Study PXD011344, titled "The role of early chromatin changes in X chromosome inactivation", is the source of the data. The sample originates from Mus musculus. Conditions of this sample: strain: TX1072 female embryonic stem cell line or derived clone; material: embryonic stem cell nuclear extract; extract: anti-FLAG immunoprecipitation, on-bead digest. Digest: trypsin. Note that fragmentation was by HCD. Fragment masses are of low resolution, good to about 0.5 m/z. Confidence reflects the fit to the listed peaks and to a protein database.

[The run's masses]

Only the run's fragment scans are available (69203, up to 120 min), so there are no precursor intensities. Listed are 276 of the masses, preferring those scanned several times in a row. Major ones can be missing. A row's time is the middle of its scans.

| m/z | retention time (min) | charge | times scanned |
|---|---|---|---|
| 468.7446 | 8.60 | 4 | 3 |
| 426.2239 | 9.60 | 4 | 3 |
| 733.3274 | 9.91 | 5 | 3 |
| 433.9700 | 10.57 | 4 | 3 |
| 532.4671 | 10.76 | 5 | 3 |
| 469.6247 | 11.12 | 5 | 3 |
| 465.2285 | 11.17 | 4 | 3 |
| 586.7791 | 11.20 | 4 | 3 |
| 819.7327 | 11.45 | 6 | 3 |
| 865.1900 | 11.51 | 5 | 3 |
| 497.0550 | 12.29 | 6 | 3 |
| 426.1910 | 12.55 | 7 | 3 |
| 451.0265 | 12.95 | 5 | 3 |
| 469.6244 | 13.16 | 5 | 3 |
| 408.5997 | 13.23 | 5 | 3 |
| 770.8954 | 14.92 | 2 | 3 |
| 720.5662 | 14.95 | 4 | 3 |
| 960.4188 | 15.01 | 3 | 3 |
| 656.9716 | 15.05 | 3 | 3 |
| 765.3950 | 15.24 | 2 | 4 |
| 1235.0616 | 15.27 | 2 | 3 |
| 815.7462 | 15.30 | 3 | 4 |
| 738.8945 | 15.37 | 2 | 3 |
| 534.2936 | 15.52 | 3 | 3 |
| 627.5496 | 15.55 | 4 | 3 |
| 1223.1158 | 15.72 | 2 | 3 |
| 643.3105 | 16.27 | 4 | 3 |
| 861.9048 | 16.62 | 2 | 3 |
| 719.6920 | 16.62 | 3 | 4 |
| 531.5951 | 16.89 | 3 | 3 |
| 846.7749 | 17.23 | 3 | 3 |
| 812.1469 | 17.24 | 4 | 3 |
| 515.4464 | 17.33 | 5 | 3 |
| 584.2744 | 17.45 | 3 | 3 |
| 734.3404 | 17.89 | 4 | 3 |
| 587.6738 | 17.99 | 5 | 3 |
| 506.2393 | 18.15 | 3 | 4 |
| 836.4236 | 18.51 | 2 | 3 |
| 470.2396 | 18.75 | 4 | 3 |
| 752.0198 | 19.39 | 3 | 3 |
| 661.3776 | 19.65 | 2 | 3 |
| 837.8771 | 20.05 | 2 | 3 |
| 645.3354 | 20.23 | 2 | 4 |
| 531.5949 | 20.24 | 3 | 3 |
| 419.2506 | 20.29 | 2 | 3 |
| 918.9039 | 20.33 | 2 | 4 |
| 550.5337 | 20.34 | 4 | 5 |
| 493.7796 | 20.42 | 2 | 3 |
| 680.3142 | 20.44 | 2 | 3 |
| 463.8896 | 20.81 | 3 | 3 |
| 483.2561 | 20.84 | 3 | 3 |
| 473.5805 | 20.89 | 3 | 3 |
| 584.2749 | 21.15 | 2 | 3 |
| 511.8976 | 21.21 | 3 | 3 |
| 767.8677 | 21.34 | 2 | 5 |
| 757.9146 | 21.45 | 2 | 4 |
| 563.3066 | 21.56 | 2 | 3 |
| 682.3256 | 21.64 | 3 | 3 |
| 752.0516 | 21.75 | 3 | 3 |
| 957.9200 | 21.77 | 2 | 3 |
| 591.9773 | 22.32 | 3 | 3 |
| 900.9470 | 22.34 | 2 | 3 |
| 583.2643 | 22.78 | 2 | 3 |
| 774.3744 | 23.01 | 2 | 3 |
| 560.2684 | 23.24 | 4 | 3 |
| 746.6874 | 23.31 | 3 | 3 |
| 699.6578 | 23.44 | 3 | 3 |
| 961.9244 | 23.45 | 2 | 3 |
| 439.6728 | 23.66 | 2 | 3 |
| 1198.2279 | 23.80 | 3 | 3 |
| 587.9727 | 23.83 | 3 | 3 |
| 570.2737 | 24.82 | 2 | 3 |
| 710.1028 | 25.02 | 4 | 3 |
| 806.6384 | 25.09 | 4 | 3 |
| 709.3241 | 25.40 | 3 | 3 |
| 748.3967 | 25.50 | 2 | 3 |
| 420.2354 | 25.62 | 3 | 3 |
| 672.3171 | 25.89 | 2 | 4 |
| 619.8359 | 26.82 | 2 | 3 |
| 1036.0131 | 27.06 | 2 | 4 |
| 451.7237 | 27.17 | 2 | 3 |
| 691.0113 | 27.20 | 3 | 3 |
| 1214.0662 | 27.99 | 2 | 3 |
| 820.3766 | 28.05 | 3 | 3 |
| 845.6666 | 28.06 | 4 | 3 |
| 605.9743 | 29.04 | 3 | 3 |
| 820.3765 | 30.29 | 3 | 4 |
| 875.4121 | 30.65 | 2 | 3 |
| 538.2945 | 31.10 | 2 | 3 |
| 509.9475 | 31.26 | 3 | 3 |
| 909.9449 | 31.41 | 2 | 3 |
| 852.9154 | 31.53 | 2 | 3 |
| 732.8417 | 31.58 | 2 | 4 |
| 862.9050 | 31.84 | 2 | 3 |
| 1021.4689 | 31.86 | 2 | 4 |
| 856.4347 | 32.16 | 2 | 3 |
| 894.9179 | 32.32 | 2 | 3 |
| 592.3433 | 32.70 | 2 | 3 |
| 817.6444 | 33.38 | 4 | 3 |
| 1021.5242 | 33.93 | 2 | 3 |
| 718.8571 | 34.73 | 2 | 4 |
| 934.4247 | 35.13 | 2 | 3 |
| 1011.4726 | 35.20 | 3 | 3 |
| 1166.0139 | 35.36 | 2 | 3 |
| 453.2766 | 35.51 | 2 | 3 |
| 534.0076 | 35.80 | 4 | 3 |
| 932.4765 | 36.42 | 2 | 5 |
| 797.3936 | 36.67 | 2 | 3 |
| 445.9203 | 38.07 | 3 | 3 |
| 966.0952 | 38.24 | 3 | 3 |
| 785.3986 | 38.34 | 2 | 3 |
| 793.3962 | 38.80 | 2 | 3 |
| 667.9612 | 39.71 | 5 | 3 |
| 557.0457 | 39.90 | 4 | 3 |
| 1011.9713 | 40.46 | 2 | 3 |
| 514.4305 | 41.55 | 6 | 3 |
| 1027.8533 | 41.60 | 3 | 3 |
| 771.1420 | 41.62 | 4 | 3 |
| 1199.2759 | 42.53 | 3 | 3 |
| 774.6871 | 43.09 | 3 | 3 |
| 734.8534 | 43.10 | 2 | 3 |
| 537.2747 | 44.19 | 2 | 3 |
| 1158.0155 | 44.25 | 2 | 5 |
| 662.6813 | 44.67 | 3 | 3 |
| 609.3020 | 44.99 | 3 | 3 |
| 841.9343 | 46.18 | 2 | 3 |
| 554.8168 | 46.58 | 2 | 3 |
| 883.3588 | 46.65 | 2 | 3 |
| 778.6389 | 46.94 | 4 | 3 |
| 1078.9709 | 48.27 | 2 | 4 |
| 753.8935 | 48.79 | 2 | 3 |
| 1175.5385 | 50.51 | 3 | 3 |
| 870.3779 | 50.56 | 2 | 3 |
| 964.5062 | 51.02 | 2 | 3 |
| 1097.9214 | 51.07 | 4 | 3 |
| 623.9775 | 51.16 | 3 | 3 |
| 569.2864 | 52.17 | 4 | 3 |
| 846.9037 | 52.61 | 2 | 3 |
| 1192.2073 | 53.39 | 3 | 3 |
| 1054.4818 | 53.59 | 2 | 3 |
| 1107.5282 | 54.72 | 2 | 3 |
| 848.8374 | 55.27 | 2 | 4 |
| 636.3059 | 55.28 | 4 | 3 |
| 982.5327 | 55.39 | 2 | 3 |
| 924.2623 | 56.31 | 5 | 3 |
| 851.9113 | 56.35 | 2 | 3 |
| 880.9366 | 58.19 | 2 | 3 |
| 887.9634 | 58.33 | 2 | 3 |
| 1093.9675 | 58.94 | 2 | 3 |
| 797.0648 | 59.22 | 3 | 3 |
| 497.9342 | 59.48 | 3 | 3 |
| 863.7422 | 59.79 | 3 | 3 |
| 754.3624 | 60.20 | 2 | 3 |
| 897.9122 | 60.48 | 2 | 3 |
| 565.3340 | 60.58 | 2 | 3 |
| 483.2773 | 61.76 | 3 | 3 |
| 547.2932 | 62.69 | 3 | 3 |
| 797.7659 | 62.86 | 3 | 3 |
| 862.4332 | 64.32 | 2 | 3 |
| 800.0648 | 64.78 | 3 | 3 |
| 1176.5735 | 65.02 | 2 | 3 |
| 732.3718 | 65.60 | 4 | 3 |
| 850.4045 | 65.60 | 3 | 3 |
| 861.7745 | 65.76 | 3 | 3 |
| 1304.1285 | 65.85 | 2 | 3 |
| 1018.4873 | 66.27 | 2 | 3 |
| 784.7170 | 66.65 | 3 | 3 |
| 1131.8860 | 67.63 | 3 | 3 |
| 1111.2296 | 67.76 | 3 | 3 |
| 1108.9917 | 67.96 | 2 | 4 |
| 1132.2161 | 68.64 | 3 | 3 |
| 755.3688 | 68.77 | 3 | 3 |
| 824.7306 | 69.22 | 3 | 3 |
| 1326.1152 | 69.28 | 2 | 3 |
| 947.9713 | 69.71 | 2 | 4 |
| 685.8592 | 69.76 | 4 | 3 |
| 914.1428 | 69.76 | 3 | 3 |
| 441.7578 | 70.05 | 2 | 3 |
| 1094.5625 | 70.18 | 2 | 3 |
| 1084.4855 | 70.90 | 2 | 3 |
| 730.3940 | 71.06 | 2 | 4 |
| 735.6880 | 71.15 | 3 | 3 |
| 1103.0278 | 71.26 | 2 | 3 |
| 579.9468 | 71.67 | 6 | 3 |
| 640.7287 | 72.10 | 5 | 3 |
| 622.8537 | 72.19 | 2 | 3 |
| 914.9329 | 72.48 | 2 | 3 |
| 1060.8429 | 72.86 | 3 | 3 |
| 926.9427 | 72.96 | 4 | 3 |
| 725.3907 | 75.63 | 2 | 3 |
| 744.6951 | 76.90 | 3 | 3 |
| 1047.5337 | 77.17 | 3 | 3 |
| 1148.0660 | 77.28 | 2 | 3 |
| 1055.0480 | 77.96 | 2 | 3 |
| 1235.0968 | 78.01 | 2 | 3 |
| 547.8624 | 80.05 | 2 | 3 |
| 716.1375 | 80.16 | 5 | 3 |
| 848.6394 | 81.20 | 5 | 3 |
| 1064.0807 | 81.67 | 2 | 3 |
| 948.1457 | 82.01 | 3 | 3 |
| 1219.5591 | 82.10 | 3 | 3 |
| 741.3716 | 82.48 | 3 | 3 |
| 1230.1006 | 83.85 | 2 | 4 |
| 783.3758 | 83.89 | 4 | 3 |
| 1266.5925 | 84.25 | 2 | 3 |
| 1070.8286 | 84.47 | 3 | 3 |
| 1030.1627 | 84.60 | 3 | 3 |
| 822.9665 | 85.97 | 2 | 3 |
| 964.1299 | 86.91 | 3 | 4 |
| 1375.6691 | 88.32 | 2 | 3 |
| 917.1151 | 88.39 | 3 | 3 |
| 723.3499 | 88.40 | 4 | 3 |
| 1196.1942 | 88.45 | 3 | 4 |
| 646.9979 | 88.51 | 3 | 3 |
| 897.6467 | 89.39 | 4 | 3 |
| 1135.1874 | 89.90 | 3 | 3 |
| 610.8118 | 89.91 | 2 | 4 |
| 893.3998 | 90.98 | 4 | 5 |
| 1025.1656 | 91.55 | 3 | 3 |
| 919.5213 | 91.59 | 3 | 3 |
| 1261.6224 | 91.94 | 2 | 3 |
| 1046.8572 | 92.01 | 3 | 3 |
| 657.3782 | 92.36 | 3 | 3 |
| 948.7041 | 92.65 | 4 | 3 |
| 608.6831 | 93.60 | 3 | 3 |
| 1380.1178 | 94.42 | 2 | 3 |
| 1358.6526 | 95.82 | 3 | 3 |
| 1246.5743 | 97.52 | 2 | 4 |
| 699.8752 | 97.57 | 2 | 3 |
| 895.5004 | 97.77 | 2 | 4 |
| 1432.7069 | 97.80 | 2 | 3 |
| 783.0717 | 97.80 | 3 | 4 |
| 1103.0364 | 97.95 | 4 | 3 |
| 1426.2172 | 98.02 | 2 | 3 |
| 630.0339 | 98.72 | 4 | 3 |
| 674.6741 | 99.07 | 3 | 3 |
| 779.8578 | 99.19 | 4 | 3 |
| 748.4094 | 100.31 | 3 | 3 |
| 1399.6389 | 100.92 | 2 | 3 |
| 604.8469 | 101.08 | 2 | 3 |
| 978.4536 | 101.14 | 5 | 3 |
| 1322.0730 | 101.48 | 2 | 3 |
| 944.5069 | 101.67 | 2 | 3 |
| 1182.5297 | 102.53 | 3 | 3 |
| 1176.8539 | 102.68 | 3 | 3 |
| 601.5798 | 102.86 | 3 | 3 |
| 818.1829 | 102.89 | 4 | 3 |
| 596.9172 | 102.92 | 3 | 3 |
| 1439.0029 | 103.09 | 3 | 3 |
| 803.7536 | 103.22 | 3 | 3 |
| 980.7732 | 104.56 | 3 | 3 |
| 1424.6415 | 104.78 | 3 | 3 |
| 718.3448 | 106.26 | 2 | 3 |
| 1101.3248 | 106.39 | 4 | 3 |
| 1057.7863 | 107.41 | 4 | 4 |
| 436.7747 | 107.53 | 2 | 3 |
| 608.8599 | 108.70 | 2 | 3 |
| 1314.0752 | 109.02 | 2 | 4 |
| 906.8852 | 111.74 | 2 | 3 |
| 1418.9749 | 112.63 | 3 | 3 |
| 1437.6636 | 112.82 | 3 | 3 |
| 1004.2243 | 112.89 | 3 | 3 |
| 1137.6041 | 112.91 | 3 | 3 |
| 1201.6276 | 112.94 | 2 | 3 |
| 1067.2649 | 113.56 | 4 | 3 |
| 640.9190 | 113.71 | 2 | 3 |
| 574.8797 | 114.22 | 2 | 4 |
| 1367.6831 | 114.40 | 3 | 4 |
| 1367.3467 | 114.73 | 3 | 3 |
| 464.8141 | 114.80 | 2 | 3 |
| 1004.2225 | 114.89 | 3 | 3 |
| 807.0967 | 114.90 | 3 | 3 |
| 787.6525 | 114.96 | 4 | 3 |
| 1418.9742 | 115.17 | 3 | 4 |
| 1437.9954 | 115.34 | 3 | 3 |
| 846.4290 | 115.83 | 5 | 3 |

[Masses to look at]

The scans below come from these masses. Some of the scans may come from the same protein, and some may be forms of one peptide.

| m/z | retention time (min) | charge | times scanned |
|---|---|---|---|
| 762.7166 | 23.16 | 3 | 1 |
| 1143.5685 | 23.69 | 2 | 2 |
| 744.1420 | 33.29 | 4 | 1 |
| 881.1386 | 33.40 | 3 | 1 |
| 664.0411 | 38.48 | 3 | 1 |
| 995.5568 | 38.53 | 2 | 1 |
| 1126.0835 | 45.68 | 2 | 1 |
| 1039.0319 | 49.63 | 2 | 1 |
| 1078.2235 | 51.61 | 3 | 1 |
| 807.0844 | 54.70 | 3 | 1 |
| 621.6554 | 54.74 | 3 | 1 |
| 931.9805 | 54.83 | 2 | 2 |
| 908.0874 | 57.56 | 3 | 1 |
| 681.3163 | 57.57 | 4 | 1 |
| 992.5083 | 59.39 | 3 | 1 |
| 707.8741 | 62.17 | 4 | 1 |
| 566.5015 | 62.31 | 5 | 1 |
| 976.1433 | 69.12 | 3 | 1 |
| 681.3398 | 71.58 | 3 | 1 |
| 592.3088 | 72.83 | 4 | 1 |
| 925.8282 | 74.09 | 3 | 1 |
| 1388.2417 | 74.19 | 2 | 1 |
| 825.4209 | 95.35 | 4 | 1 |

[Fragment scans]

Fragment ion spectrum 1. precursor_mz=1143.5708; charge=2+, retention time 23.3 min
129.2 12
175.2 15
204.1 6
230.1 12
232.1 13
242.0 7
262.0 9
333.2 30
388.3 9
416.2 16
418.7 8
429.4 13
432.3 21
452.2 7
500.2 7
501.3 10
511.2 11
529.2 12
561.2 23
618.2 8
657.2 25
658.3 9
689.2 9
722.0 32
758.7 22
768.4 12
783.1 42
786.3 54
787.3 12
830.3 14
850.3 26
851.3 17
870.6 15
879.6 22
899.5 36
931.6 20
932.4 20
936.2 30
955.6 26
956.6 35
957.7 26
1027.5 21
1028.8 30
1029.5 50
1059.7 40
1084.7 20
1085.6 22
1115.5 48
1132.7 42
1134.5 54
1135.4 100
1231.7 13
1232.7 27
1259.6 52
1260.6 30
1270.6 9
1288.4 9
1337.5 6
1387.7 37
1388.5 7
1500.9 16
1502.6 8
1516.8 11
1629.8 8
Fragment assignments: 175.2 is y1, 230.1 is b2, 232.1 is y2, 333.2 is y3, 388.3 is a4, 416.2 is b4, 432.3 is y4, 501.3 is a5, 511.2 is b5-H2O, 529.2 is b5, 561.2 is y5, 657.2 is b6, 658.3 is b6 isotope, 689.2 is y6, 768.4 is b7-H2O, 786.3 is b7, 787.3 is b7 isotope, 870.6 is y15-H2O^2, 879.6 is y15^2, 899.5 is b8, 931.6 is y8, 936.2 is y16^2, 1027.5 is b9, 1028.8 is y18^2, 1059.7 is y9, 1134.5 is parent-H2O^2, 1135.4 is parent-NH3^2, 1259.6 is y11, 1260.6 is y11 isotope, 1337.5 is b12-H2O, 1387.7 is y12, 1500.9 is y13, 1629.8 is y14
Shortlist:
1. TQGELKELQAEQQNQEVTGR [99%]
Source protein: Cingulin (Cgn, P59242)

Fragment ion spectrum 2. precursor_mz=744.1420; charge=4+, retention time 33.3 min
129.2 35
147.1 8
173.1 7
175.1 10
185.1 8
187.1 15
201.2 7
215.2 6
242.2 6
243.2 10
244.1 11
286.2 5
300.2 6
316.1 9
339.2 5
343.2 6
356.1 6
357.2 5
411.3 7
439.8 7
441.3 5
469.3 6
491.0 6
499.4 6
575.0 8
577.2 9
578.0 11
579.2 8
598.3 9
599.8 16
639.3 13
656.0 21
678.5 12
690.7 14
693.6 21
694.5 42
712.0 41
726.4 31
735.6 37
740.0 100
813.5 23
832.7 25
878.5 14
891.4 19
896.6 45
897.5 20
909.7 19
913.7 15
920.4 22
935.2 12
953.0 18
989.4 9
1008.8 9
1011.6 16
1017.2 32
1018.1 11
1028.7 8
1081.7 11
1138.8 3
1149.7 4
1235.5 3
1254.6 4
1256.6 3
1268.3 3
Fragment assignments: 175.1 is y1, 286.2 is b2, 411.3 is y3, 598.3 is y15^3, 639.3 is y5, 656.0 is b12^2, 678.5 is y18^3, 693.6 is b19^3, 740.0 is parent-H2O^4, 813.5 is b7, 832.7 is y14^2, 878.5 is y7-H2O, 896.6 is y7 or y15^2, 913.7 is b17^2 or a8, 953.0 is y16^2, 1011.6 is y8, 1017.2 is y18^2, 1235.5 is y10
Shortlist:
1. ERELTALKGALKEEVASHDQEVEHVR [99%]
Source protein: Cingulin (Cgn, P59242)

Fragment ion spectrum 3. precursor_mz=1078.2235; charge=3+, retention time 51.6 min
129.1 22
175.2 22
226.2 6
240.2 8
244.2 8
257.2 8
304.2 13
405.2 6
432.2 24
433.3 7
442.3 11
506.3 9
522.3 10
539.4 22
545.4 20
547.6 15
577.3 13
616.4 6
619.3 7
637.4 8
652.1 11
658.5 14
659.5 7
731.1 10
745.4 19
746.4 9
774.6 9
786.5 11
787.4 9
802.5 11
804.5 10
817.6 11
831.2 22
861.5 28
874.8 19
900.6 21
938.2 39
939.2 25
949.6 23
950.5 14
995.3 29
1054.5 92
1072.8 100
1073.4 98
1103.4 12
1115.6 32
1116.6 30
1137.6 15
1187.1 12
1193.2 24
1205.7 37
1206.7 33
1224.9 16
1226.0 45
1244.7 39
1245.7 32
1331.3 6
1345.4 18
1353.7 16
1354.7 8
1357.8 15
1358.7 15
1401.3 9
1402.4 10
Fragment assignments: 175.2 is y1, 240.2 is b2-H2O, 304.2 is y2, 432.2 is y3, 433.3 is y3 isotope, 442.3 is b4, 539.4 is b10^2, 545.4 is y4, 616.4 is b6, 652.1 is b12^2, 658.5 is y5, 659.5 is y5 isotope, 731.1 is b14^2, 745.4 is b7, 746.4 is b7 isotope, 774.6 is b15^2, 786.5 is y6, 802.5 is b8, 831.2 is b16^2, 874.8 is b17^2, 900.6 is y7, 938.2 is b18^2, 949.6 is b9, 950.5 is b9 isotope, 995.3 is b19^2, 1103.4 is b21^2, 1115.6 is y9, 1205.7 is b11, 1206.7 is b11 isotope, 1244.7 is y10, 1245.7 is y10 isotope, 1357.8 is y11, 1358.7 is y11 isotope, 1401.3 is b26^2
Shortlist:
1. TRLASSEGFQKPSASLSQLESQNQLLQER [99%]
Source protein: Cingulin (Cgn, P59242)

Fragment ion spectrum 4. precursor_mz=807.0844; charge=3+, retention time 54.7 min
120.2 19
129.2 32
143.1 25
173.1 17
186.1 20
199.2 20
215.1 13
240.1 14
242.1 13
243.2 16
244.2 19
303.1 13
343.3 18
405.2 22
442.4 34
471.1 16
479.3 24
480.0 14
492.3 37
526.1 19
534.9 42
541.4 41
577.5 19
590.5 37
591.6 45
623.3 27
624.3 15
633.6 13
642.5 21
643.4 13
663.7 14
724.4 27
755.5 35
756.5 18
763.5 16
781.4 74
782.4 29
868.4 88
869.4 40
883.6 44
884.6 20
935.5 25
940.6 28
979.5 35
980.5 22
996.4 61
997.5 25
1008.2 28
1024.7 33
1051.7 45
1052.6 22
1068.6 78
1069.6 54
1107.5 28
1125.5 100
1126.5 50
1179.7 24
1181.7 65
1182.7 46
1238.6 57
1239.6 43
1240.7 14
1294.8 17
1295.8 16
Fragment assignments: 129.2 is y1-H2O, 343.3 is b2, 405.2 is y5, 442.4 is b3 or b7^2, 471.1 is b8^2, 492.3 is y6, 534.9 is b9^2, 541.4 is b4, 591.6 is b10^2, 623.3 is y7, 642.5 is b5, 724.4 is y8, 755.5 is b6, 756.5 is b6 isotope, 763.5 is y9-H2O, 781.4 is y9, 782.4 is y9 isotope, 868.4 is y10, 869.4 is y10 isotope, 883.6 is b7, 884.6 is b7 isotope, 940.6 is b8, 996.4 is y11, 997.5 is y11 isotope, 1008.2 is b18^2, 1068.6 is b9, 1069.6 is b9 isotope, 1107.5 is y12-H2O, 1125.5 is y12, 1126.5 is y12 isotope, 1181.7 is b10, 1182.7 is b10 isotope, 1238.6 is y13, 1239.6 is y13 isotope, 1294.8 is b11, 1295.8 is b11 isotope
Shortlist:
1. WRVVTLQGQIIEQSGTMSGGGSK [99%]
Source protein: Structural maintenance of chromosomes protein 4 (Smc4, Q8CG47)

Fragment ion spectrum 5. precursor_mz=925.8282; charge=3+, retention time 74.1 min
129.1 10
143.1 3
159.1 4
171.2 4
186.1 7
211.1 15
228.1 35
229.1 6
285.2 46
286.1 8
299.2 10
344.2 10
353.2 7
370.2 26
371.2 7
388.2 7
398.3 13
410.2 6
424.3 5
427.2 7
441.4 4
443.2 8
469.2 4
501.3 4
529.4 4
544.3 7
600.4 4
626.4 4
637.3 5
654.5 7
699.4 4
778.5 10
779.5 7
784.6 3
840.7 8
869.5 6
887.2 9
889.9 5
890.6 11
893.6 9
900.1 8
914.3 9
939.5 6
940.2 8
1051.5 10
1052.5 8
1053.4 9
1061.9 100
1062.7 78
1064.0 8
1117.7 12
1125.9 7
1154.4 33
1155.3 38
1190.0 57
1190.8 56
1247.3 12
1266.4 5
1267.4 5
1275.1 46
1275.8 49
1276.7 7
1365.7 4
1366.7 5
Fragment assignments: 129.1 is y1-H2O, 211.1 is b2-NH3, 228.1 is b2, 285.2 is b3, 370.2 is y3-H2O or a4, 388.2 is y3, 398.3 is b4, 469.2 is b5, 544.3 is y5, 626.4 is a7, 637.3 is b7-NH3, 654.5 is b7, 778.5 is y7, 840.7 is y16^2, 889.9 is y17^2, 893.6 is y8, 939.5 is y18^2, 1051.5 is y10, 1052.5 is y10 isotope, 1061.9 is y20^2, 1154.4 is y22^2, 1190.0 is y23^2, 1275.1 is y25^2, 1365.7 is y13
Shortlist:
1. VQGIAGQPFVVLNSGEKGTDSFGVQIK [99%]
Source protein: Cingulin (Cgn, P59242)

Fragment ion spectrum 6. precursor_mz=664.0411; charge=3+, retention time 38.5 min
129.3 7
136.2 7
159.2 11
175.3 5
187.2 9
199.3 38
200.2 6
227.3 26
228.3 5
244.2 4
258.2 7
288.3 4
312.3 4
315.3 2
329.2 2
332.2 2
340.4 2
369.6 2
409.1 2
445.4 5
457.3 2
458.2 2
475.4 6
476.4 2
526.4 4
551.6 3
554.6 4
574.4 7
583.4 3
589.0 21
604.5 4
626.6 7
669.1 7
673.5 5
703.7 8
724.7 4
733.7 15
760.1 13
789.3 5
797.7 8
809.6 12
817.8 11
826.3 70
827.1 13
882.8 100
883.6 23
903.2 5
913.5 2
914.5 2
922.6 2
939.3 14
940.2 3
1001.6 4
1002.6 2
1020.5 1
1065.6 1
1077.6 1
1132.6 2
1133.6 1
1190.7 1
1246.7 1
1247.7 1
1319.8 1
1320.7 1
Fragment assignments: 199.3 is a2 or b4^2, 227.3 is b2, 312.3 is a3, 340.4 is b3, 445.4 is y4, 574.4 is y5, 589.0 is y16^3, 604.5 is y11^2, 669.1 is y12^2, 733.7 is y13^2, 797.7 is y14^2, 817.8 is y15-NH3^2, 826.3 is y15^2, 882.8 is y16^2, 939.3 is y17^2, 1246.7 is b11, 1247.7 is b11 isotope
Shortlist:
1. LLLGQEEGLRHGLEAQVK [99%]
Source protein: Cingulin (Cgn, P59242)

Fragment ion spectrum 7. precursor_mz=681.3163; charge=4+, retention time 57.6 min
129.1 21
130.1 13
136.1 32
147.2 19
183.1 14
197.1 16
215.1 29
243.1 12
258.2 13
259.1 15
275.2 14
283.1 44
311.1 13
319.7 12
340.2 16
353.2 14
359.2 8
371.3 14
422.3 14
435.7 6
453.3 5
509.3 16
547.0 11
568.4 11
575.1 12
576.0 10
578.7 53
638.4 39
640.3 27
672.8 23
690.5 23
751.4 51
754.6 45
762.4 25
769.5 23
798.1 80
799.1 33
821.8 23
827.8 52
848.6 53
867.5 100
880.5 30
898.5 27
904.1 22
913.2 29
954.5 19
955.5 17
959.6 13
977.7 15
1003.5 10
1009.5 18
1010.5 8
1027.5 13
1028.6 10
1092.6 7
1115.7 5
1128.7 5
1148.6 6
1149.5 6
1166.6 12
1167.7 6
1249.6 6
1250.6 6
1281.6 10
Fragment assignments: 129.1 is y1-H2O, 147.2 is y1, 215.1 is a2, 243.1 is b2, 258.2 is y2-NH3, 275.2 is y2, 353.2 is b3-H2O, 371.3 is b3, 422.3 is y3, 509.3 is b4-H2O, 575.1 is y9^2, 638.4 is b5-H2O, 640.3 is y5, 672.8 is b11^2, 751.4 is b6-H2O or y6-NH3, 754.6 is y12^2, 769.5 is b6, 798.1 is y13^2, 827.8 is y20^3, 848.6 is y14^2, 880.5 is b7-H2O, 898.5 is b7, 904.1 is y15-H2O^2, 913.2 is y15^2, 954.5 is y7, 977.7 is y16^2, 1009.5 is b8-H2O, 1027.5 is b8, 1028.6 is b8 isotope, 1128.7 is b9, 1148.6 is y9, 1249.6 is y10
Shortlist:
1. ELQRELEETSEETGHWQSMFQK [99%]
Source protein: Cingulin (Cgn, P59242)

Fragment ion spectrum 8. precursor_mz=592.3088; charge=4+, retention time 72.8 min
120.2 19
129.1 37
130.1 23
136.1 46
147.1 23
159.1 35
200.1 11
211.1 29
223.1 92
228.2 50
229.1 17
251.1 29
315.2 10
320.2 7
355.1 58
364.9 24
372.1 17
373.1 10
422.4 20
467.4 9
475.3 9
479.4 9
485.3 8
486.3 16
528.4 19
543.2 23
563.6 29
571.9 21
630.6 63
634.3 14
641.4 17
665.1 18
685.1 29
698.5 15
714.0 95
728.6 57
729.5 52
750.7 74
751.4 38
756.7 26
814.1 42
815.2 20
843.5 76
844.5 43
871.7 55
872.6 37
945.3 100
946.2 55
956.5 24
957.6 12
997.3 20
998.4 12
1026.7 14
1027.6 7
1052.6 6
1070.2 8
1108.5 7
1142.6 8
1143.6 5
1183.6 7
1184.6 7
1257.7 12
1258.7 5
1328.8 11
Fragment assignments: 120.2 is Imm-F, 129.1 is y1-H2O, 136.1 is Imm-Y, 147.1 is y1, 159.1 is Imm-W, 200.1 is a2, 211.1 is b2-NH3, 228.2 is b2, 315.2 is b3, 364.9 is y6^2, 372.1 is y3, 422.4 is y7^2, 486.3 is y12^3, 528.4 is y4, 543.2 is y14^3, 571.9 is y9^2, 630.6 is y16^3, 641.4 is y5, 665.1 is y11^2, 685.1 is y17^3, 714.0 is y18^3, 728.6 is y6, 756.7 is y19^3, 814.1 is y14^2, 843.5 is y7, 844.5 is y7 isotope, 871.7 is y15^2, 945.3 is y16^2, 956.5 is y8, 957.6 is y8 isotope, 1026.7 is y17^2, 1070.2 is y18^2, 1142.6 is y9, 1143.6 is y9 isotope, 1257.7 is y10, 1258.7 is y10 isotope, 1328.8 is y11
Shortlist:
1. VQSYFDGIKADWLDSIRPQK [99%]
Source protein: Presenilin-associated rhomboid-like protein, mitochondrial (Parl, Q5XJY4)

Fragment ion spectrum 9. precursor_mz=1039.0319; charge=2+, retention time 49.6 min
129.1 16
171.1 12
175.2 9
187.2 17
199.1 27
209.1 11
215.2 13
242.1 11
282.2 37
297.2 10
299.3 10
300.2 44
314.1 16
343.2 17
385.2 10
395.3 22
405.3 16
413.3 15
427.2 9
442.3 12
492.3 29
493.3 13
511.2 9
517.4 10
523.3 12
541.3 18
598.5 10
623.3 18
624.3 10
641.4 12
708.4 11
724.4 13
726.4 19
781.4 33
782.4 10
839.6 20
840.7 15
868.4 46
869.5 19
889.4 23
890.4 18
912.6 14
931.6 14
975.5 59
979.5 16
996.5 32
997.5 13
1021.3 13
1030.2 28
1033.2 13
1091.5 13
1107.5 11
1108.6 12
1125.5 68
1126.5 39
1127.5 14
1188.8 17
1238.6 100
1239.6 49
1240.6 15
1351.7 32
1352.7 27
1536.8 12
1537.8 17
Compared with scan 4, this peptide measures about 342.18 Da lighter. The peaks in common include scan 4's y6, y7, y8, y9, y10, y11, y12 and y13. Moved by the same mass: scan 4's b4 to 199.1 (b2 here), b5 to 300.2 (b3 here), b6 to 413.3 (b4 here), b7 to 541.3 (b5 here), b8 to 598.5 (b6 here).
Fragment assignments: 129.1 is y1-H2O, 171.1 is a2, 199.1 is b2, 282.2 is b3-H2O, 300.2 is b3, 385.2 is a4, 395.3 is b4-H2O, 405.3 is y5, 413.3 is b4, 492.3 is y6, 493.3 is y6 isotope, 523.3 is b5-H2O, 541.3 is b5, 598.5 is b6, 623.3 is y7, 624.3 is y7 isotope, 708.4 is b7-H2O, 724.4 is y8, 726.4 is b7, 781.4 is y9, 782.4 is y9 isotope, 839.6 is b8, 868.4 is y10, 869.5 is y10 isotope, 889.4 is y18^2, 979.5 is y11-NH3, 996.5 is y11, 997.5 is y11 isotope, 1030.2 is parent-H2O^2, 1107.5 is y12-H2O, 1125.5 is y12, 1126.5 is y12 isotope, 1238.6 is y13, 1239.6 is y13 isotope, 1351.7 is y14, 1352.7 is y14 isotope, 1536.8 is y16
Shortlist:
1. VVTLQGQIIEQSGTMSGGGSK [99%]
Source protein: Structural maintenance of chromosomes protein 4 (Smc4, Q8CG47)

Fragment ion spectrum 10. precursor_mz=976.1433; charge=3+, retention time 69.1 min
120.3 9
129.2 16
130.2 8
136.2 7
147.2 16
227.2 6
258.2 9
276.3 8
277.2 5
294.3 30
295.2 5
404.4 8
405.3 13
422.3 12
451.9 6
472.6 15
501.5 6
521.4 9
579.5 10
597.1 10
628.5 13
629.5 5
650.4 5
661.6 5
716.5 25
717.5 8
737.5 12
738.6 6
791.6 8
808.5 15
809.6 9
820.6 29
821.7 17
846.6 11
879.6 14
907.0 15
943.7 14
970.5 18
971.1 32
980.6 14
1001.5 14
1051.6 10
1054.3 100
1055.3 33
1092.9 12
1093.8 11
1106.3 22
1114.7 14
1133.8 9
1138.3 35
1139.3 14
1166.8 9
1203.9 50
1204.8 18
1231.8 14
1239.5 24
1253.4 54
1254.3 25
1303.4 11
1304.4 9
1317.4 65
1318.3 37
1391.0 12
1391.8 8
Fragment assignments: 120.3 is Imm-F, 129.2 is y1-H2O, 147.2 is y1, 227.2 is b2-NH3, 276.3 is y2-H2O, 294.3 is y2, 404.4 is y3-H2O, 405.3 is y3-NH3, 422.3 is y3, 451.9 is b7^2, 501.5 is b8^2, 521.4 is y4, 597.1 is y10^2, 661.6 is y11^2, 716.5 is b6, 717.5 is b6 isotope, 820.6 is y7, 821.7 is y7 isotope, 907.0 is y15^2, 970.5 is parent-H2O^3, 1001.5 is b8, 1054.3 is b17^2, 1106.3 is y18^2, 1114.7 is b9, 1138.3 is b19^2, 1203.9 is b20^2, 1253.4 is b21^2, 1317.4 is b22^2, 1391.0 is b23^2
Shortlist:
1. SRQTQDWVLQSFEETRDPAMVQFK [99%]
Source protein: Cingulin (Cgn, P59242)

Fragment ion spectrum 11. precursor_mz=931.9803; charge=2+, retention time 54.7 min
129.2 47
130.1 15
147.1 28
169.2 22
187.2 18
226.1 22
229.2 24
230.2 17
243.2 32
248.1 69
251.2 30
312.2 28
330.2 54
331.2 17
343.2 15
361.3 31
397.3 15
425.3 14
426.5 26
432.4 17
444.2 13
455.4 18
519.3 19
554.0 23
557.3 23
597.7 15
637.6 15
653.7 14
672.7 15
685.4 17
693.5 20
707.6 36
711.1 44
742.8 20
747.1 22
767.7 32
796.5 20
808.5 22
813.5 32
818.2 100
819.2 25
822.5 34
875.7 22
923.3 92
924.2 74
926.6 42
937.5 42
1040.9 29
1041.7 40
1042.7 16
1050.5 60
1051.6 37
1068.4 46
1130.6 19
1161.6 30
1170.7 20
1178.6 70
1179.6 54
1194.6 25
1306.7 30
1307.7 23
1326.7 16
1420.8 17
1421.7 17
Fragment assignments: 129.2 is y1-H2O, 147.1 is y1, 229.2 is b2, 248.1 is y2, 312.2 is b3-H2O, 330.2 is b3, 343.2 is y3-H2O, 361.3 is y3, 425.3 is b4-H2O, 432.4 is y4, 519.3 is y5, 557.3 is b5, 637.6 is b11^2, 685.4 is b6, 693.5 is y7, 711.1 is y13^2, 767.7 is y14^2, 796.5 is b7-NH3, 808.5 is b15^2, 813.5 is b7, 818.2 is y15^2, 822.5 is y8, 875.7 is y16^2, 923.3 is parent-H2O^2, 926.6 is b8, 937.5 is y9, 1041.7 is b9, 1042.7 is b9 isotope, 1050.5 is y10, 1051.6 is y10 isotope, 1161.6 is y11-NH3, 1170.7 is b10, 1178.6 is y11, 1179.6 is y11 isotope, 1306.7 is y12, 1307.7 is y12 isotope, 1326.7 is b12-H2O, 1420.8 is y13, 1421.7 is y13 isotope
Shortlist:
1. LDTINKQLDECASAITK [99%]
Source protein: Structural maintenance of chromosomes protein 4 (Smc4, Q8CG47)

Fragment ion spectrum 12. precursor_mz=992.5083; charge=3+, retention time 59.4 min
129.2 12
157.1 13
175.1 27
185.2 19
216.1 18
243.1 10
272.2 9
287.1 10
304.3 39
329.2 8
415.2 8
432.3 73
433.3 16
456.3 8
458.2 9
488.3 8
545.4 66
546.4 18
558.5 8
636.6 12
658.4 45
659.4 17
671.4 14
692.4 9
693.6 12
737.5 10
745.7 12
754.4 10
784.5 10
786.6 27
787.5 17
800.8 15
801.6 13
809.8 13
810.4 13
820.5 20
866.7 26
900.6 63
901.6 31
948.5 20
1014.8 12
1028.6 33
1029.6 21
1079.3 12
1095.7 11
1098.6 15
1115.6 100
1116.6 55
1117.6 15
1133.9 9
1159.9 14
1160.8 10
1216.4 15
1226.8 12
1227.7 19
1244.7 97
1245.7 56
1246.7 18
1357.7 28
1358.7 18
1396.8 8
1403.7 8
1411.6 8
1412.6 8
Relative to scan 3, this peptide measures about 257.15 Da lighter. Recurring here: scan 3's y3, y4, y5, y6, y7, y9, y10 and y11. Shifted by that mass, divided by the ion's charge: that scan's b4 to 185.2 (b2 here), b7 to 488.3 (b5 here), b9 to 692.4 (b7 here), b11 to 948.5 (b9 here), b19^2 to 866.7 (b17^2 here).
Fragment assignments: 157.1 is y1-H2O or a2, 175.1 is y1, 185.2 is b2, 272.2 is b3, 304.3 is y2, 329.2 is y5^2, 415.2 is y3-NH3, 432.3 is y3, 433.3 is y3 isotope, 488.3 is b5, 545.4 is y4, 546.4 is y4 isotope, 558.5 is y9^2, 658.4 is y5, 659.4 is y5 isotope, 692.4 is b7, 693.6 is b14-H2O^2, 786.6 is y6, 787.5 is y6 isotope, 820.5 is b8, 866.7 is b17^2, 900.6 is y7, 901.6 is y7 isotope, 948.5 is b9, 1014.8 is y18^2, 1028.6 is y8, 1029.6 is y8 isotope, 1095.7 is b21^2, 1098.6 is y9-NH3, 1115.6 is y9, 1116.6 is y9 isotope, 1159.9 is b22^2, 1216.4 is y21^2 or b23^2, 1227.7 is y10-NH3, 1244.7 is y10, 1245.7 is y10 isotope, 1357.7 is y11, 1358.7 is y11 isotope, 1403.7 is b14
Shortlist:
1. LASSEGFQKPSASLSQLESQNQLLQER [99%]
Source protein: Cingulin (Cgn, P59242)

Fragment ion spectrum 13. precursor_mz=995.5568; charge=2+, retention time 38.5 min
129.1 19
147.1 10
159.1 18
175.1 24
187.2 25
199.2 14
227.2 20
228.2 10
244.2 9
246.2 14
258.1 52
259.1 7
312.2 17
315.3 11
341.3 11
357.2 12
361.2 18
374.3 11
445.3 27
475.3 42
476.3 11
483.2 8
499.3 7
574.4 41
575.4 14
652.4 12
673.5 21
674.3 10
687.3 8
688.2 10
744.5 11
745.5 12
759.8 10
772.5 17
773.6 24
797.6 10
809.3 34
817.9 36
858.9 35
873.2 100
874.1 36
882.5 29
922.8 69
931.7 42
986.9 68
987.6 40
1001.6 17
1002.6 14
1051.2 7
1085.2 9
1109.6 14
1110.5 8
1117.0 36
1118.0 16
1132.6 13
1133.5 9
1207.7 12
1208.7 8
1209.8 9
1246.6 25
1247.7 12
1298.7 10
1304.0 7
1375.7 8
Same neutral mass as scan 6, in a different charge state and at about the same time. Recurring here: scan 6's b2, b11, y4, y5, y14^2 and y16^2.
Fragment assignments: 129.1 is y1-H2O, 147.1 is y1, 199.2 is a2, 227.2 is b2, 246.2 is y2, 312.2 is a3, 357.2 is y3-NH3, 374.3 is y3, 445.3 is y4, 574.4 is y5, 575.4 is y5 isotope, 652.4 is b12^2, 687.3 is y6, 744.5 is y7, 773.6 is b14^2, 797.6 is y14^2, 809.3 is b15^2, 873.2 is b16^2, 882.5 is y16^2, 922.8 is b17^2, 986.9 is parent-H2O^2, 1109.6 is b10, 1110.5 is b10 isotope, 1132.6 is y10-H2O, 1133.5 is y10-H2O isotope, 1207.7 is y11, 1208.7 is y11 isotope, 1246.6 is b11, 1247.7 is b11 isotope, 1304.0 is b12
Shortlist:
1. LLLGQEEGLRHGLEAQVK [99%]
Source protein: Cingulin (Cgn, P59242)

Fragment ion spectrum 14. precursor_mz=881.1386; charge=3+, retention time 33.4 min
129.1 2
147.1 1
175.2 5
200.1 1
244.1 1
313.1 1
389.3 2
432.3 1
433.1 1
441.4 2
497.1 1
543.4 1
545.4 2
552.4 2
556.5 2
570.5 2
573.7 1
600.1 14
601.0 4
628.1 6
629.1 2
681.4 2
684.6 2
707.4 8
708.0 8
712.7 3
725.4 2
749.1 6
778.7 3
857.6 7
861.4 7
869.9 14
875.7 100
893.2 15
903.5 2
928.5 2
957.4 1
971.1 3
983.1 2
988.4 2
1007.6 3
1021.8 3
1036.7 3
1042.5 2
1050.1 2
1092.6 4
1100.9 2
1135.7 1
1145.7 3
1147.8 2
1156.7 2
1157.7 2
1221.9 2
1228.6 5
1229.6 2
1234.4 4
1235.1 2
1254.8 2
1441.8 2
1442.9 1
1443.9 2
Fragment assignments: 175.2 is y1, 441.4 is b4, 600.1 is y5, 601.0 is y5 isotope, 707.4 is y12^2, 857.6 is y7, 893.2 is b16^2, 1021.8 is b18^2, 1228.6 is b11, 1229.6 is b11 isotope, 1234.4 is b22^2
Shortlist:
1. QALQTSQAERDTARLDKELLAQR [99%]
Source protein: Cingulin (Cgn, P59242)

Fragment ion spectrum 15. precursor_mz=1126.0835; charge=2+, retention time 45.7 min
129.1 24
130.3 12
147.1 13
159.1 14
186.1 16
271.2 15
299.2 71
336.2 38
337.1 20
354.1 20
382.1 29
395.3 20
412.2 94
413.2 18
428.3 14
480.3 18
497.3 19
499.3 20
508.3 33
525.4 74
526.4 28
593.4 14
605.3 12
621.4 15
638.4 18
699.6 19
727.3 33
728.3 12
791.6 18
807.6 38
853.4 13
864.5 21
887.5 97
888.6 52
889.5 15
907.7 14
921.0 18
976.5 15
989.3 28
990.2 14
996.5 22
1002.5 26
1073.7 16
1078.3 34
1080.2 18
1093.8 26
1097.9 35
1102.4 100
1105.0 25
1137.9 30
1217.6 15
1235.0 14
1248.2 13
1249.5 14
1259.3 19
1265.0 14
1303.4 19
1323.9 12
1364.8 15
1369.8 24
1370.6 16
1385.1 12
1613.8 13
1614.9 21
Fragment assignments: 129.1 is y1-H2O, 147.1 is y1, 186.1 is b2, 271.2 is a3, 299.2 is b3, 395.3 is b4-NH3, 412.2 is b4, 413.2 is b4 isotope, 497.3 is a5, 508.3 is b5-NH3, 525.4 is b5, 526.4 is b5 isotope, 621.4 is b6-NH3, 638.4 is b6, 807.6 is y14^2, 864.5 is b8, 887.5 is y8, 888.6 is y8 isotope, 976.5 is b9-NH3, 1002.5 is y9, 1364.8 is b12, 1613.8 is y14
Shortlist:
1. NALLLLPEEQQDPKQENGSK [90%]
Source protein: CCR4-NOT transcription complex subunit 10 (Cnot10, Q8BH15)

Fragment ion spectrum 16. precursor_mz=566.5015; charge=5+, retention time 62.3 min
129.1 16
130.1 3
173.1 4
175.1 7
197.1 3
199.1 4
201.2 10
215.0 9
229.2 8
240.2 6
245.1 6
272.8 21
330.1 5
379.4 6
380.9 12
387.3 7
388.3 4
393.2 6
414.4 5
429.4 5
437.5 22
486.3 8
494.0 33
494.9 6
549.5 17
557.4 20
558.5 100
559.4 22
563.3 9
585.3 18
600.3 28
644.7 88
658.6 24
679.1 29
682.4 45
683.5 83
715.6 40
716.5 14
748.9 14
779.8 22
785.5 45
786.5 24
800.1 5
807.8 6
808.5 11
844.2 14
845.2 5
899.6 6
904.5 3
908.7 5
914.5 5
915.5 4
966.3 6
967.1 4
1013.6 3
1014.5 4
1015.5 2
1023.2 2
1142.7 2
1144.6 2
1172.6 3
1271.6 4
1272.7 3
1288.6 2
Fragment assignments: 175.1 is y1, 272.8 is y4^2, 330.1 is y5^2, 380.9 is y6^2, 393.2 is b7^2, 437.5 is y7^2, 494.0 is y8^2, 557.4 is a5 or y14-H2O^3, 558.5 is y9^2, 585.3 is b5, 644.7 is y16^3, 658.6 is y11^2, 682.4 is y17^3, 715.6 is y12^2, 779.8 is y13^2, 785.5 is b7, 786.5 is b7 isotope, 844.2 is y14^2, 899.6 is y15-H2O^2, 908.7 is y15^2, 966.3 is y16^2, 1013.6 is b9, 1142.7 is b10, 1271.6 is b11, 1272.7 is b11 isotope
Shortlist:
1. VSRLEAELDEEKNTVELLTDRVNR [99%]
Source protein: Cingulin (Cgn, P59242)

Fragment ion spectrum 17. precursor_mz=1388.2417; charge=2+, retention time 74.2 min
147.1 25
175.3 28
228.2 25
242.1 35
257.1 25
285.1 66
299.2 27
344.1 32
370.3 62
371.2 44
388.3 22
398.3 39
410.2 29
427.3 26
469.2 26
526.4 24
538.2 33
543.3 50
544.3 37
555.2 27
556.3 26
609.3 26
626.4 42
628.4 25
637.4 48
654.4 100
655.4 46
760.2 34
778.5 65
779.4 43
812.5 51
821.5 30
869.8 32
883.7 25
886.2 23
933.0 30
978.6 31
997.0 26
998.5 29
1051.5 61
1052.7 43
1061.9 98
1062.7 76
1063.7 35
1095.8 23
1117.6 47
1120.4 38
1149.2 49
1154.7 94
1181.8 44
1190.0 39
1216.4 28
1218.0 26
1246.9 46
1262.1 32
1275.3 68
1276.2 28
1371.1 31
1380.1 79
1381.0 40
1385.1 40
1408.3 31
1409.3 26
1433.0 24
The same neutral mass as scan 5, in a different charge state and at about the same time. Recurring here: that scan's b3, b4, b5, b7, y3, y7, y10 and y20^2.
Fragment assignments: 147.1 is y1, 228.2 is b2, 257.1 is a3, 285.1 is b3, 370.3 is y3-H2O or a4, 388.3 is y3, 398.3 is b4, 469.2 is b5, 526.4 is b6, 637.4 is b7-NH3, 654.4 is b7, 655.4 is b7 isotope, 778.5 is y7, 1051.5 is y10, 1061.9 is y20^2
Shortlist:
1. VQGIAGQPFVVLNSGEKGTDSFGVQIK [90%]
Source protein: Cingulin (Cgn, P59242)

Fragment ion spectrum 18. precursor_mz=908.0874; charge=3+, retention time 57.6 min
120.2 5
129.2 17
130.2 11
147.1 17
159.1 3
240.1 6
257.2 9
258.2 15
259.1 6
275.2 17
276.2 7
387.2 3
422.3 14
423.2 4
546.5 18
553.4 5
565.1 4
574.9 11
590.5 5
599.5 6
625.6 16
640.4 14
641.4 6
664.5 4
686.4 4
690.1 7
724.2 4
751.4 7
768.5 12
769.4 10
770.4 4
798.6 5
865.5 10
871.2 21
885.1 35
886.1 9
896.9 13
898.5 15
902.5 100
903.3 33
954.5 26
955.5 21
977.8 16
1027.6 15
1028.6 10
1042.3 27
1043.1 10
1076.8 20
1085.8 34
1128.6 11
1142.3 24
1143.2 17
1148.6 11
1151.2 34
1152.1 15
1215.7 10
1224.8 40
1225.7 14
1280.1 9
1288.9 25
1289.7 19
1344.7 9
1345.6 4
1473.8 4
Same neutral mass as scan 7, in a different charge state and at about the same time. The peaks in common include that scan's b9, y1, y2, y3, y5, y7, y9 and y9^2.
Fragment assignments: 120.2 is Imm-F, 129.2 is y1-H2O, 147.1 is y1, 159.1 is Imm-W, 257.2 is y2-H2O, 258.2 is y2-NH3, 275.2 is y2, 422.3 is y3, 423.2 is y3 isotope, 546.5 is y8^2, 553.4 is y4, 565.1 is b9^2, 574.9 is y9^2, 590.5 is b15^3, 625.6 is y10^2, 640.4 is y5, 641.4 is y5 isotope, 724.2 is b18^3, 768.5 is y6, 865.5 is y21^3, 885.1 is b15^2, 898.5 is b7, 902.5 is parent-H2O^3, 954.5 is y7, 977.8 is y16^2 or b16^2, 1027.6 is b8, 1028.6 is b8 isotope, 1042.3 is b17^2, 1076.8 is b18-H2O^2, 1085.8 is b18^2, 1128.6 is b9, 1142.3 is b19-H2O^2, 1148.6 is y9, 1151.2 is b19^2, 1215.7 is b10 or b20-H2O^2, 1224.8 is b20^2, 1288.9 is b21^2, 1344.7 is b11, 1345.6 is b11 isotope, 1473.8 is b12
Shortlist:
1. ELQRELEETSEETGHWQSMFQK [99%]
Source protein: Cingulin (Cgn, P59242)

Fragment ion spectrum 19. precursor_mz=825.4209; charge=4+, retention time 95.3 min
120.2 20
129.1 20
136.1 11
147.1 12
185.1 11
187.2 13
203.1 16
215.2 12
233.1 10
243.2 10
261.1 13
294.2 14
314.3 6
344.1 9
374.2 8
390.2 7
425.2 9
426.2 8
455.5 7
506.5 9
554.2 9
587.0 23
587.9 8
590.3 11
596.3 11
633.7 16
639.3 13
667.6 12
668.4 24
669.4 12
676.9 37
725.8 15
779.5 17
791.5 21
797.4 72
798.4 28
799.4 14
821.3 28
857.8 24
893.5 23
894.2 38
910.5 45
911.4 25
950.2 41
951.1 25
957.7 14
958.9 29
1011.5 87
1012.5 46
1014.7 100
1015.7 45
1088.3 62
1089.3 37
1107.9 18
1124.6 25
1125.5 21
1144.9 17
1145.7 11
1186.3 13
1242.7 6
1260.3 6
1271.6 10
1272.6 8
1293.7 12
Fragment assignments: 120.2 is Imm-F, 129.1 is y1-H2O, 147.1 is y1, 203.1 is a2, 294.2 is y2, 390.2 is y6-H2O^2, 425.2 is y3, 506.5 is y8^2, 554.2 is y4, 596.3 is b16^3, 668.4 is y5, 669.4 is y5 isotope, 676.9 is b18^3, 725.8 is b19^3, 797.4 is y6, 798.4 is y6 isotope, 821.3 is parent-H2O^4, 893.5 is b16^2 or y7-NH3, 910.5 is y7, 911.4 is y7 isotope, 950.2 is b17^2, 958.9 is b25^3, 1011.5 is y8, 1012.5 is y8 isotope, 1014.7 is b18^2, 1088.3 is b19^2, 1124.6 is y9, 1125.5 is y9 isotope, 1144.9 is b20^2, 1186.3 is b21-H2O^2, 1242.7 is b22-H2O^2, 1271.6 is y10, 1272.6 is y10 isotope
Shortlist:
1. MVEKEKDALEGEKNIAIEFLTLENEMFK [98%]
Source protein: Structural maintenance of chromosomes protein 4 (Smc4, Q8CG47)

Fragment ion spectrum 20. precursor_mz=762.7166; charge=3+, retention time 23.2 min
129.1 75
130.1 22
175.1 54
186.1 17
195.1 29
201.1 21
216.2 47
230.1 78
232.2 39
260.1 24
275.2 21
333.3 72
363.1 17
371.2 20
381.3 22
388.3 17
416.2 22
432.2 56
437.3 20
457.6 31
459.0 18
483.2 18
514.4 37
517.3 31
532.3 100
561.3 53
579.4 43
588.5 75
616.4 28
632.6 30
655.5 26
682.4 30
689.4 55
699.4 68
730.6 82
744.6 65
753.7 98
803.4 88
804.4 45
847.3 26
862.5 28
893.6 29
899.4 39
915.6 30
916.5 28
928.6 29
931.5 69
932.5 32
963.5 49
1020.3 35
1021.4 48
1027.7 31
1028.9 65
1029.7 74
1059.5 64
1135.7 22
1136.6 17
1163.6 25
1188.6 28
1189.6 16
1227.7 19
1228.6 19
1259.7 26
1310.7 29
The same neutral mass as scan 1, at another charge and at about the same time. Shared peaks include scan 1's y3, y4, y5, y6, y8, y9, y11 and y18^2.
Fragment assignments: 175.1 is y1, 230.1 is b2, 232.2 is y2, 333.3 is y3, 388.3 is a4, 416.2 is b4, 432.2 is y4, 514.4 is b9^2, 561.3 is y5, 689.4 is y6, 803.4 is y7, 804.4 is y7 isotope, 899.4 is b8, 931.5 is y8, 932.5 is y8 isotope, 1028.9 is y18^2, 1059.5 is y9, 1188.6 is y10, 1189.6 is y10 isotope, 1227.7 is b11, 1259.7 is y11
Shortlist:
1. TQGELKELQAEQQNQEVTGR [99%]
Source protein: Cingulin (Cgn, P59242)

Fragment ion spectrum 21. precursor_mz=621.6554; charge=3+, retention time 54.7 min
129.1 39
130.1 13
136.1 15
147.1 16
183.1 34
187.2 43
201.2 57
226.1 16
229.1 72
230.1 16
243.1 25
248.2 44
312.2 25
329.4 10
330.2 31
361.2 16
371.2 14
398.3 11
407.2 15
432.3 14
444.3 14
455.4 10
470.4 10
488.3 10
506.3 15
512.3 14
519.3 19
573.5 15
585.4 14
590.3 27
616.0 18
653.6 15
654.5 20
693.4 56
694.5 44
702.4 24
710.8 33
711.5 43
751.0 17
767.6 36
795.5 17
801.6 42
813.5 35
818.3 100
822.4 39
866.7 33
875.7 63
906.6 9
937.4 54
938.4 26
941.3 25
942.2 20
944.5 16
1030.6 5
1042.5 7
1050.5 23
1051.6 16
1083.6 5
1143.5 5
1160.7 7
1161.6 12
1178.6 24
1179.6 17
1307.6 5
Same neutral mass as scan 11, in a different charge state and at about the same time. The peaks in common include that scan's y8, y9, y10, y11, y13^2, y14^2, y15^2 and y16^2.
Fragment assignments: 129.1 is y1-H2O, 147.1 is y1, 201.2 is a2, 229.1 is b2, 248.2 is y2, 312.2 is b3-H2O, 330.2 is b3, 361.2 is y3, 407.2 is b7^2, 432.3 is y4, 512.3 is b9-H2O^2 or y14^3, 519.3 is y5, 590.3 is y6, 616.0 is parent-H2O^3, 693.4 is y7, 710.8 is y13^2, 767.6 is y14^2, 795.5 is b7-H2O, 813.5 is b7, 818.3 is y15^2, 822.4 is y8, 875.7 is y16^2, 937.4 is y9, 938.4 is y9 isotope, 1050.5 is y10, 1051.6 is y10 isotope, 1160.7 is y11-H2O, 1161.6 is y11-NH3, 1178.6 is y11, 1179.6 is y11 isotope
Shortlist:
1. LDTINKQLDECASAITK [99%]
Source protein: Structural maintenance of chromosomes protein 4 (Smc4, Q8CG47)

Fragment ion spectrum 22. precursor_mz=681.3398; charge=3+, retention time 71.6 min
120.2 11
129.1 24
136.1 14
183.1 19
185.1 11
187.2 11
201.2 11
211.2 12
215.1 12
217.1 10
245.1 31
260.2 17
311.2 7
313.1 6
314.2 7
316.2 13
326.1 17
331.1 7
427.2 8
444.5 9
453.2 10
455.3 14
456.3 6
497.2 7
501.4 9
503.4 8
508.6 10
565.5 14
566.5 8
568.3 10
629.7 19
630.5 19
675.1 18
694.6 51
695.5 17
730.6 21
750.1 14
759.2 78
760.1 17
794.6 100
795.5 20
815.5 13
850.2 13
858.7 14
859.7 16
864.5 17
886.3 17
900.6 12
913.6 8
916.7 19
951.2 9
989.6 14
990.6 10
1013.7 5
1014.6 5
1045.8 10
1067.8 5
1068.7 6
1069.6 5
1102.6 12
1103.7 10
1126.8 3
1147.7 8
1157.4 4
Fragment assignments: 129.1 is y1-H2O, 183.1 is a2, 211.2 is b2, 326.1 is b3, 427.2 is a4, 444.5 is y7^2, 455.3 is b4, 456.3 is b4 isotope, 503.4 is y4, 565.5 is y9^2, 629.7 is y10^2, 694.6 is y11^2, 759.2 is y12^2, 794.6 is y13^2, 916.7 is y15^2
Shortlist:
1. [Gln->pyro-Glu]-QVDEAEEEIERLDSLRK [99%]
Source protein: Cingulin (Cgn, P59242)

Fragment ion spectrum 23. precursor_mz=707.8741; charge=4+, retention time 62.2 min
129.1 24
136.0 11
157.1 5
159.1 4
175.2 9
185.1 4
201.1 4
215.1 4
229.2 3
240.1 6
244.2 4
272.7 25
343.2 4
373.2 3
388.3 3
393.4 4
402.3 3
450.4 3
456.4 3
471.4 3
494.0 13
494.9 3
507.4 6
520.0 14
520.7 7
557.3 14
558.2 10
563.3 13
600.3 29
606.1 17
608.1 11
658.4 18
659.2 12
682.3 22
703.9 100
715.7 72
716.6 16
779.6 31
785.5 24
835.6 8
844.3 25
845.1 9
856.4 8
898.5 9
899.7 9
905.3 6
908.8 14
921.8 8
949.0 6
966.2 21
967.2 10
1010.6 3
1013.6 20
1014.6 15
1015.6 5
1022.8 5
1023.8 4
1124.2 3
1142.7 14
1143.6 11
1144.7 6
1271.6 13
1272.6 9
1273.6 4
The same neutral mass as scan 16, in a different charge state and at about the same time. Shared peaks include that scan's y8^2, y11^2, y12^2, y13^2, y14^2, y15^2, y16^2 and y17^3.
Fragment assignments: 157.1 is y1-H2O, 159.1 is a2, 175.2 is y1, 272.7 is y4^2, 343.2 is b3, 388.3 is y3, 393.4 is b7^2, 456.4 is b4, 494.0 is y8^2, 507.4 is b9^2, 520.0 is y13^3, 563.3 is y14^3, 606.1 is y15^3, 608.1 is y10^2, 658.4 is y11^2, 682.3 is y17^3, 715.7 is y12^2, 779.6 is y13^2, 785.5 is b7, 844.3 is y14^2, 856.4 is y7-NH3, 898.5 is b8, 908.8 is y15^2, 966.2 is y16^2, 1013.6 is b9, 1014.6 is b9 isotope, 1022.8 is y17^2, 1142.7 is b10, 1143.6 is b10 isotope, 1271.6 is b11, 1272.6 is b11 isotope
Shortlist:
1. VSRLEAELDEEKNTVELLTDRVNR [99%]
Source protein: Cingulin (Cgn, P59242)

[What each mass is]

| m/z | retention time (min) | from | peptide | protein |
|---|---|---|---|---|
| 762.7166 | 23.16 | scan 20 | TQGELKELQAEQQNQEVTGR | Cgn |
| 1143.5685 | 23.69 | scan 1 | TQGELKELQAEQQNQEVTGR | Cgn |
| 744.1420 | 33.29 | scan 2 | ERELTALKGALKEEVASHDQEVEHVR | Cgn |
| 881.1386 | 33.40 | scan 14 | QALQTSQAERDTARLDKELLAQR | Cgn |
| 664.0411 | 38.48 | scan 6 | LLLGQEEGLRHGLEAQVK | Cgn |
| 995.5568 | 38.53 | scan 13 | LLLGQEEGLRHGLEAQVK | Cgn |
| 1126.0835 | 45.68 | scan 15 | NALLLLPEEQQDPKQENGSK | Cnot10 |
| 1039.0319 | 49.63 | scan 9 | VVTLQGQIIEQSGTMSGGGSK | Smc4 |
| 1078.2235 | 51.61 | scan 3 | TRLASSEGFQKPSASLSQLESQNQLLQER | Cgn |
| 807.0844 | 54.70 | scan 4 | WRVVTLQGQIIEQSGTMSGGGSK | Smc4 |
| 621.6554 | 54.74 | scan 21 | LDTINKQLDECASAITK | Smc4 |
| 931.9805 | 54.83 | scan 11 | LDTINKQLDECASAITK | Smc4 |
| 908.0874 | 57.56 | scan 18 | ELQRELEETSEETGHWQSMFQK | Cgn |
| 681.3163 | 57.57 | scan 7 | ELQRELEETSEETGHWQSMFQK | Cgn |
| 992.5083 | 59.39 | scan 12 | LASSEGFQKPSASLSQLESQNQLLQER | Cgn |
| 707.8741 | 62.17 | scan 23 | VSRLEAELDEEKNTVELLTDRVNR | Cgn |
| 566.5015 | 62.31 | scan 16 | VSRLEAELDEEKNTVELLTDRVNR | Cgn |
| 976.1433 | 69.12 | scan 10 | SRQTQDWVLQSFEETRDPAMVQFK | Cgn |
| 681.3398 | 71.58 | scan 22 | [Gln->pyro-Glu]-QVDEAEEEIERLDSLRK | Cgn |
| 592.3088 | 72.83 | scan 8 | VQSYFDGIKADWLDSIRPQK | Parl |
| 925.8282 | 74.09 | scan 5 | VQGIAGQPFVVLNSGEKGTDSFGVQIK | Cgn |
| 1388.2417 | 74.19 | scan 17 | VQGIAGQPFVVLNSGEKGTDSFGVQIK | Cgn |
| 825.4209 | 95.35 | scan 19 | MVEKEKDALEGEKNIAIEFLTLENEMFK | Smc4 |

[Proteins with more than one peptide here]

- Scans 1, 2, 3, 5, 6, 7, 10, 12, 13, 14, 16, 17, 18, 20, 22 and 23: 11 peptides of Cingulin (Cgn, P59242). These scans cover residues 51-77, 258-281, 417-434, 482-507, 544-565, 625-644, 908-930, 959-982, 1020-1048 and 1101-1117 of its 1191 residues.
- Scans 4, 9, 11, 19 and 21: 4 peptides of Structural maintenance of chromosomes protein 4 (Smc4, Q8CG47). These scans cover residues 288-315, 733-755 and 904-920 of its 1286 residues.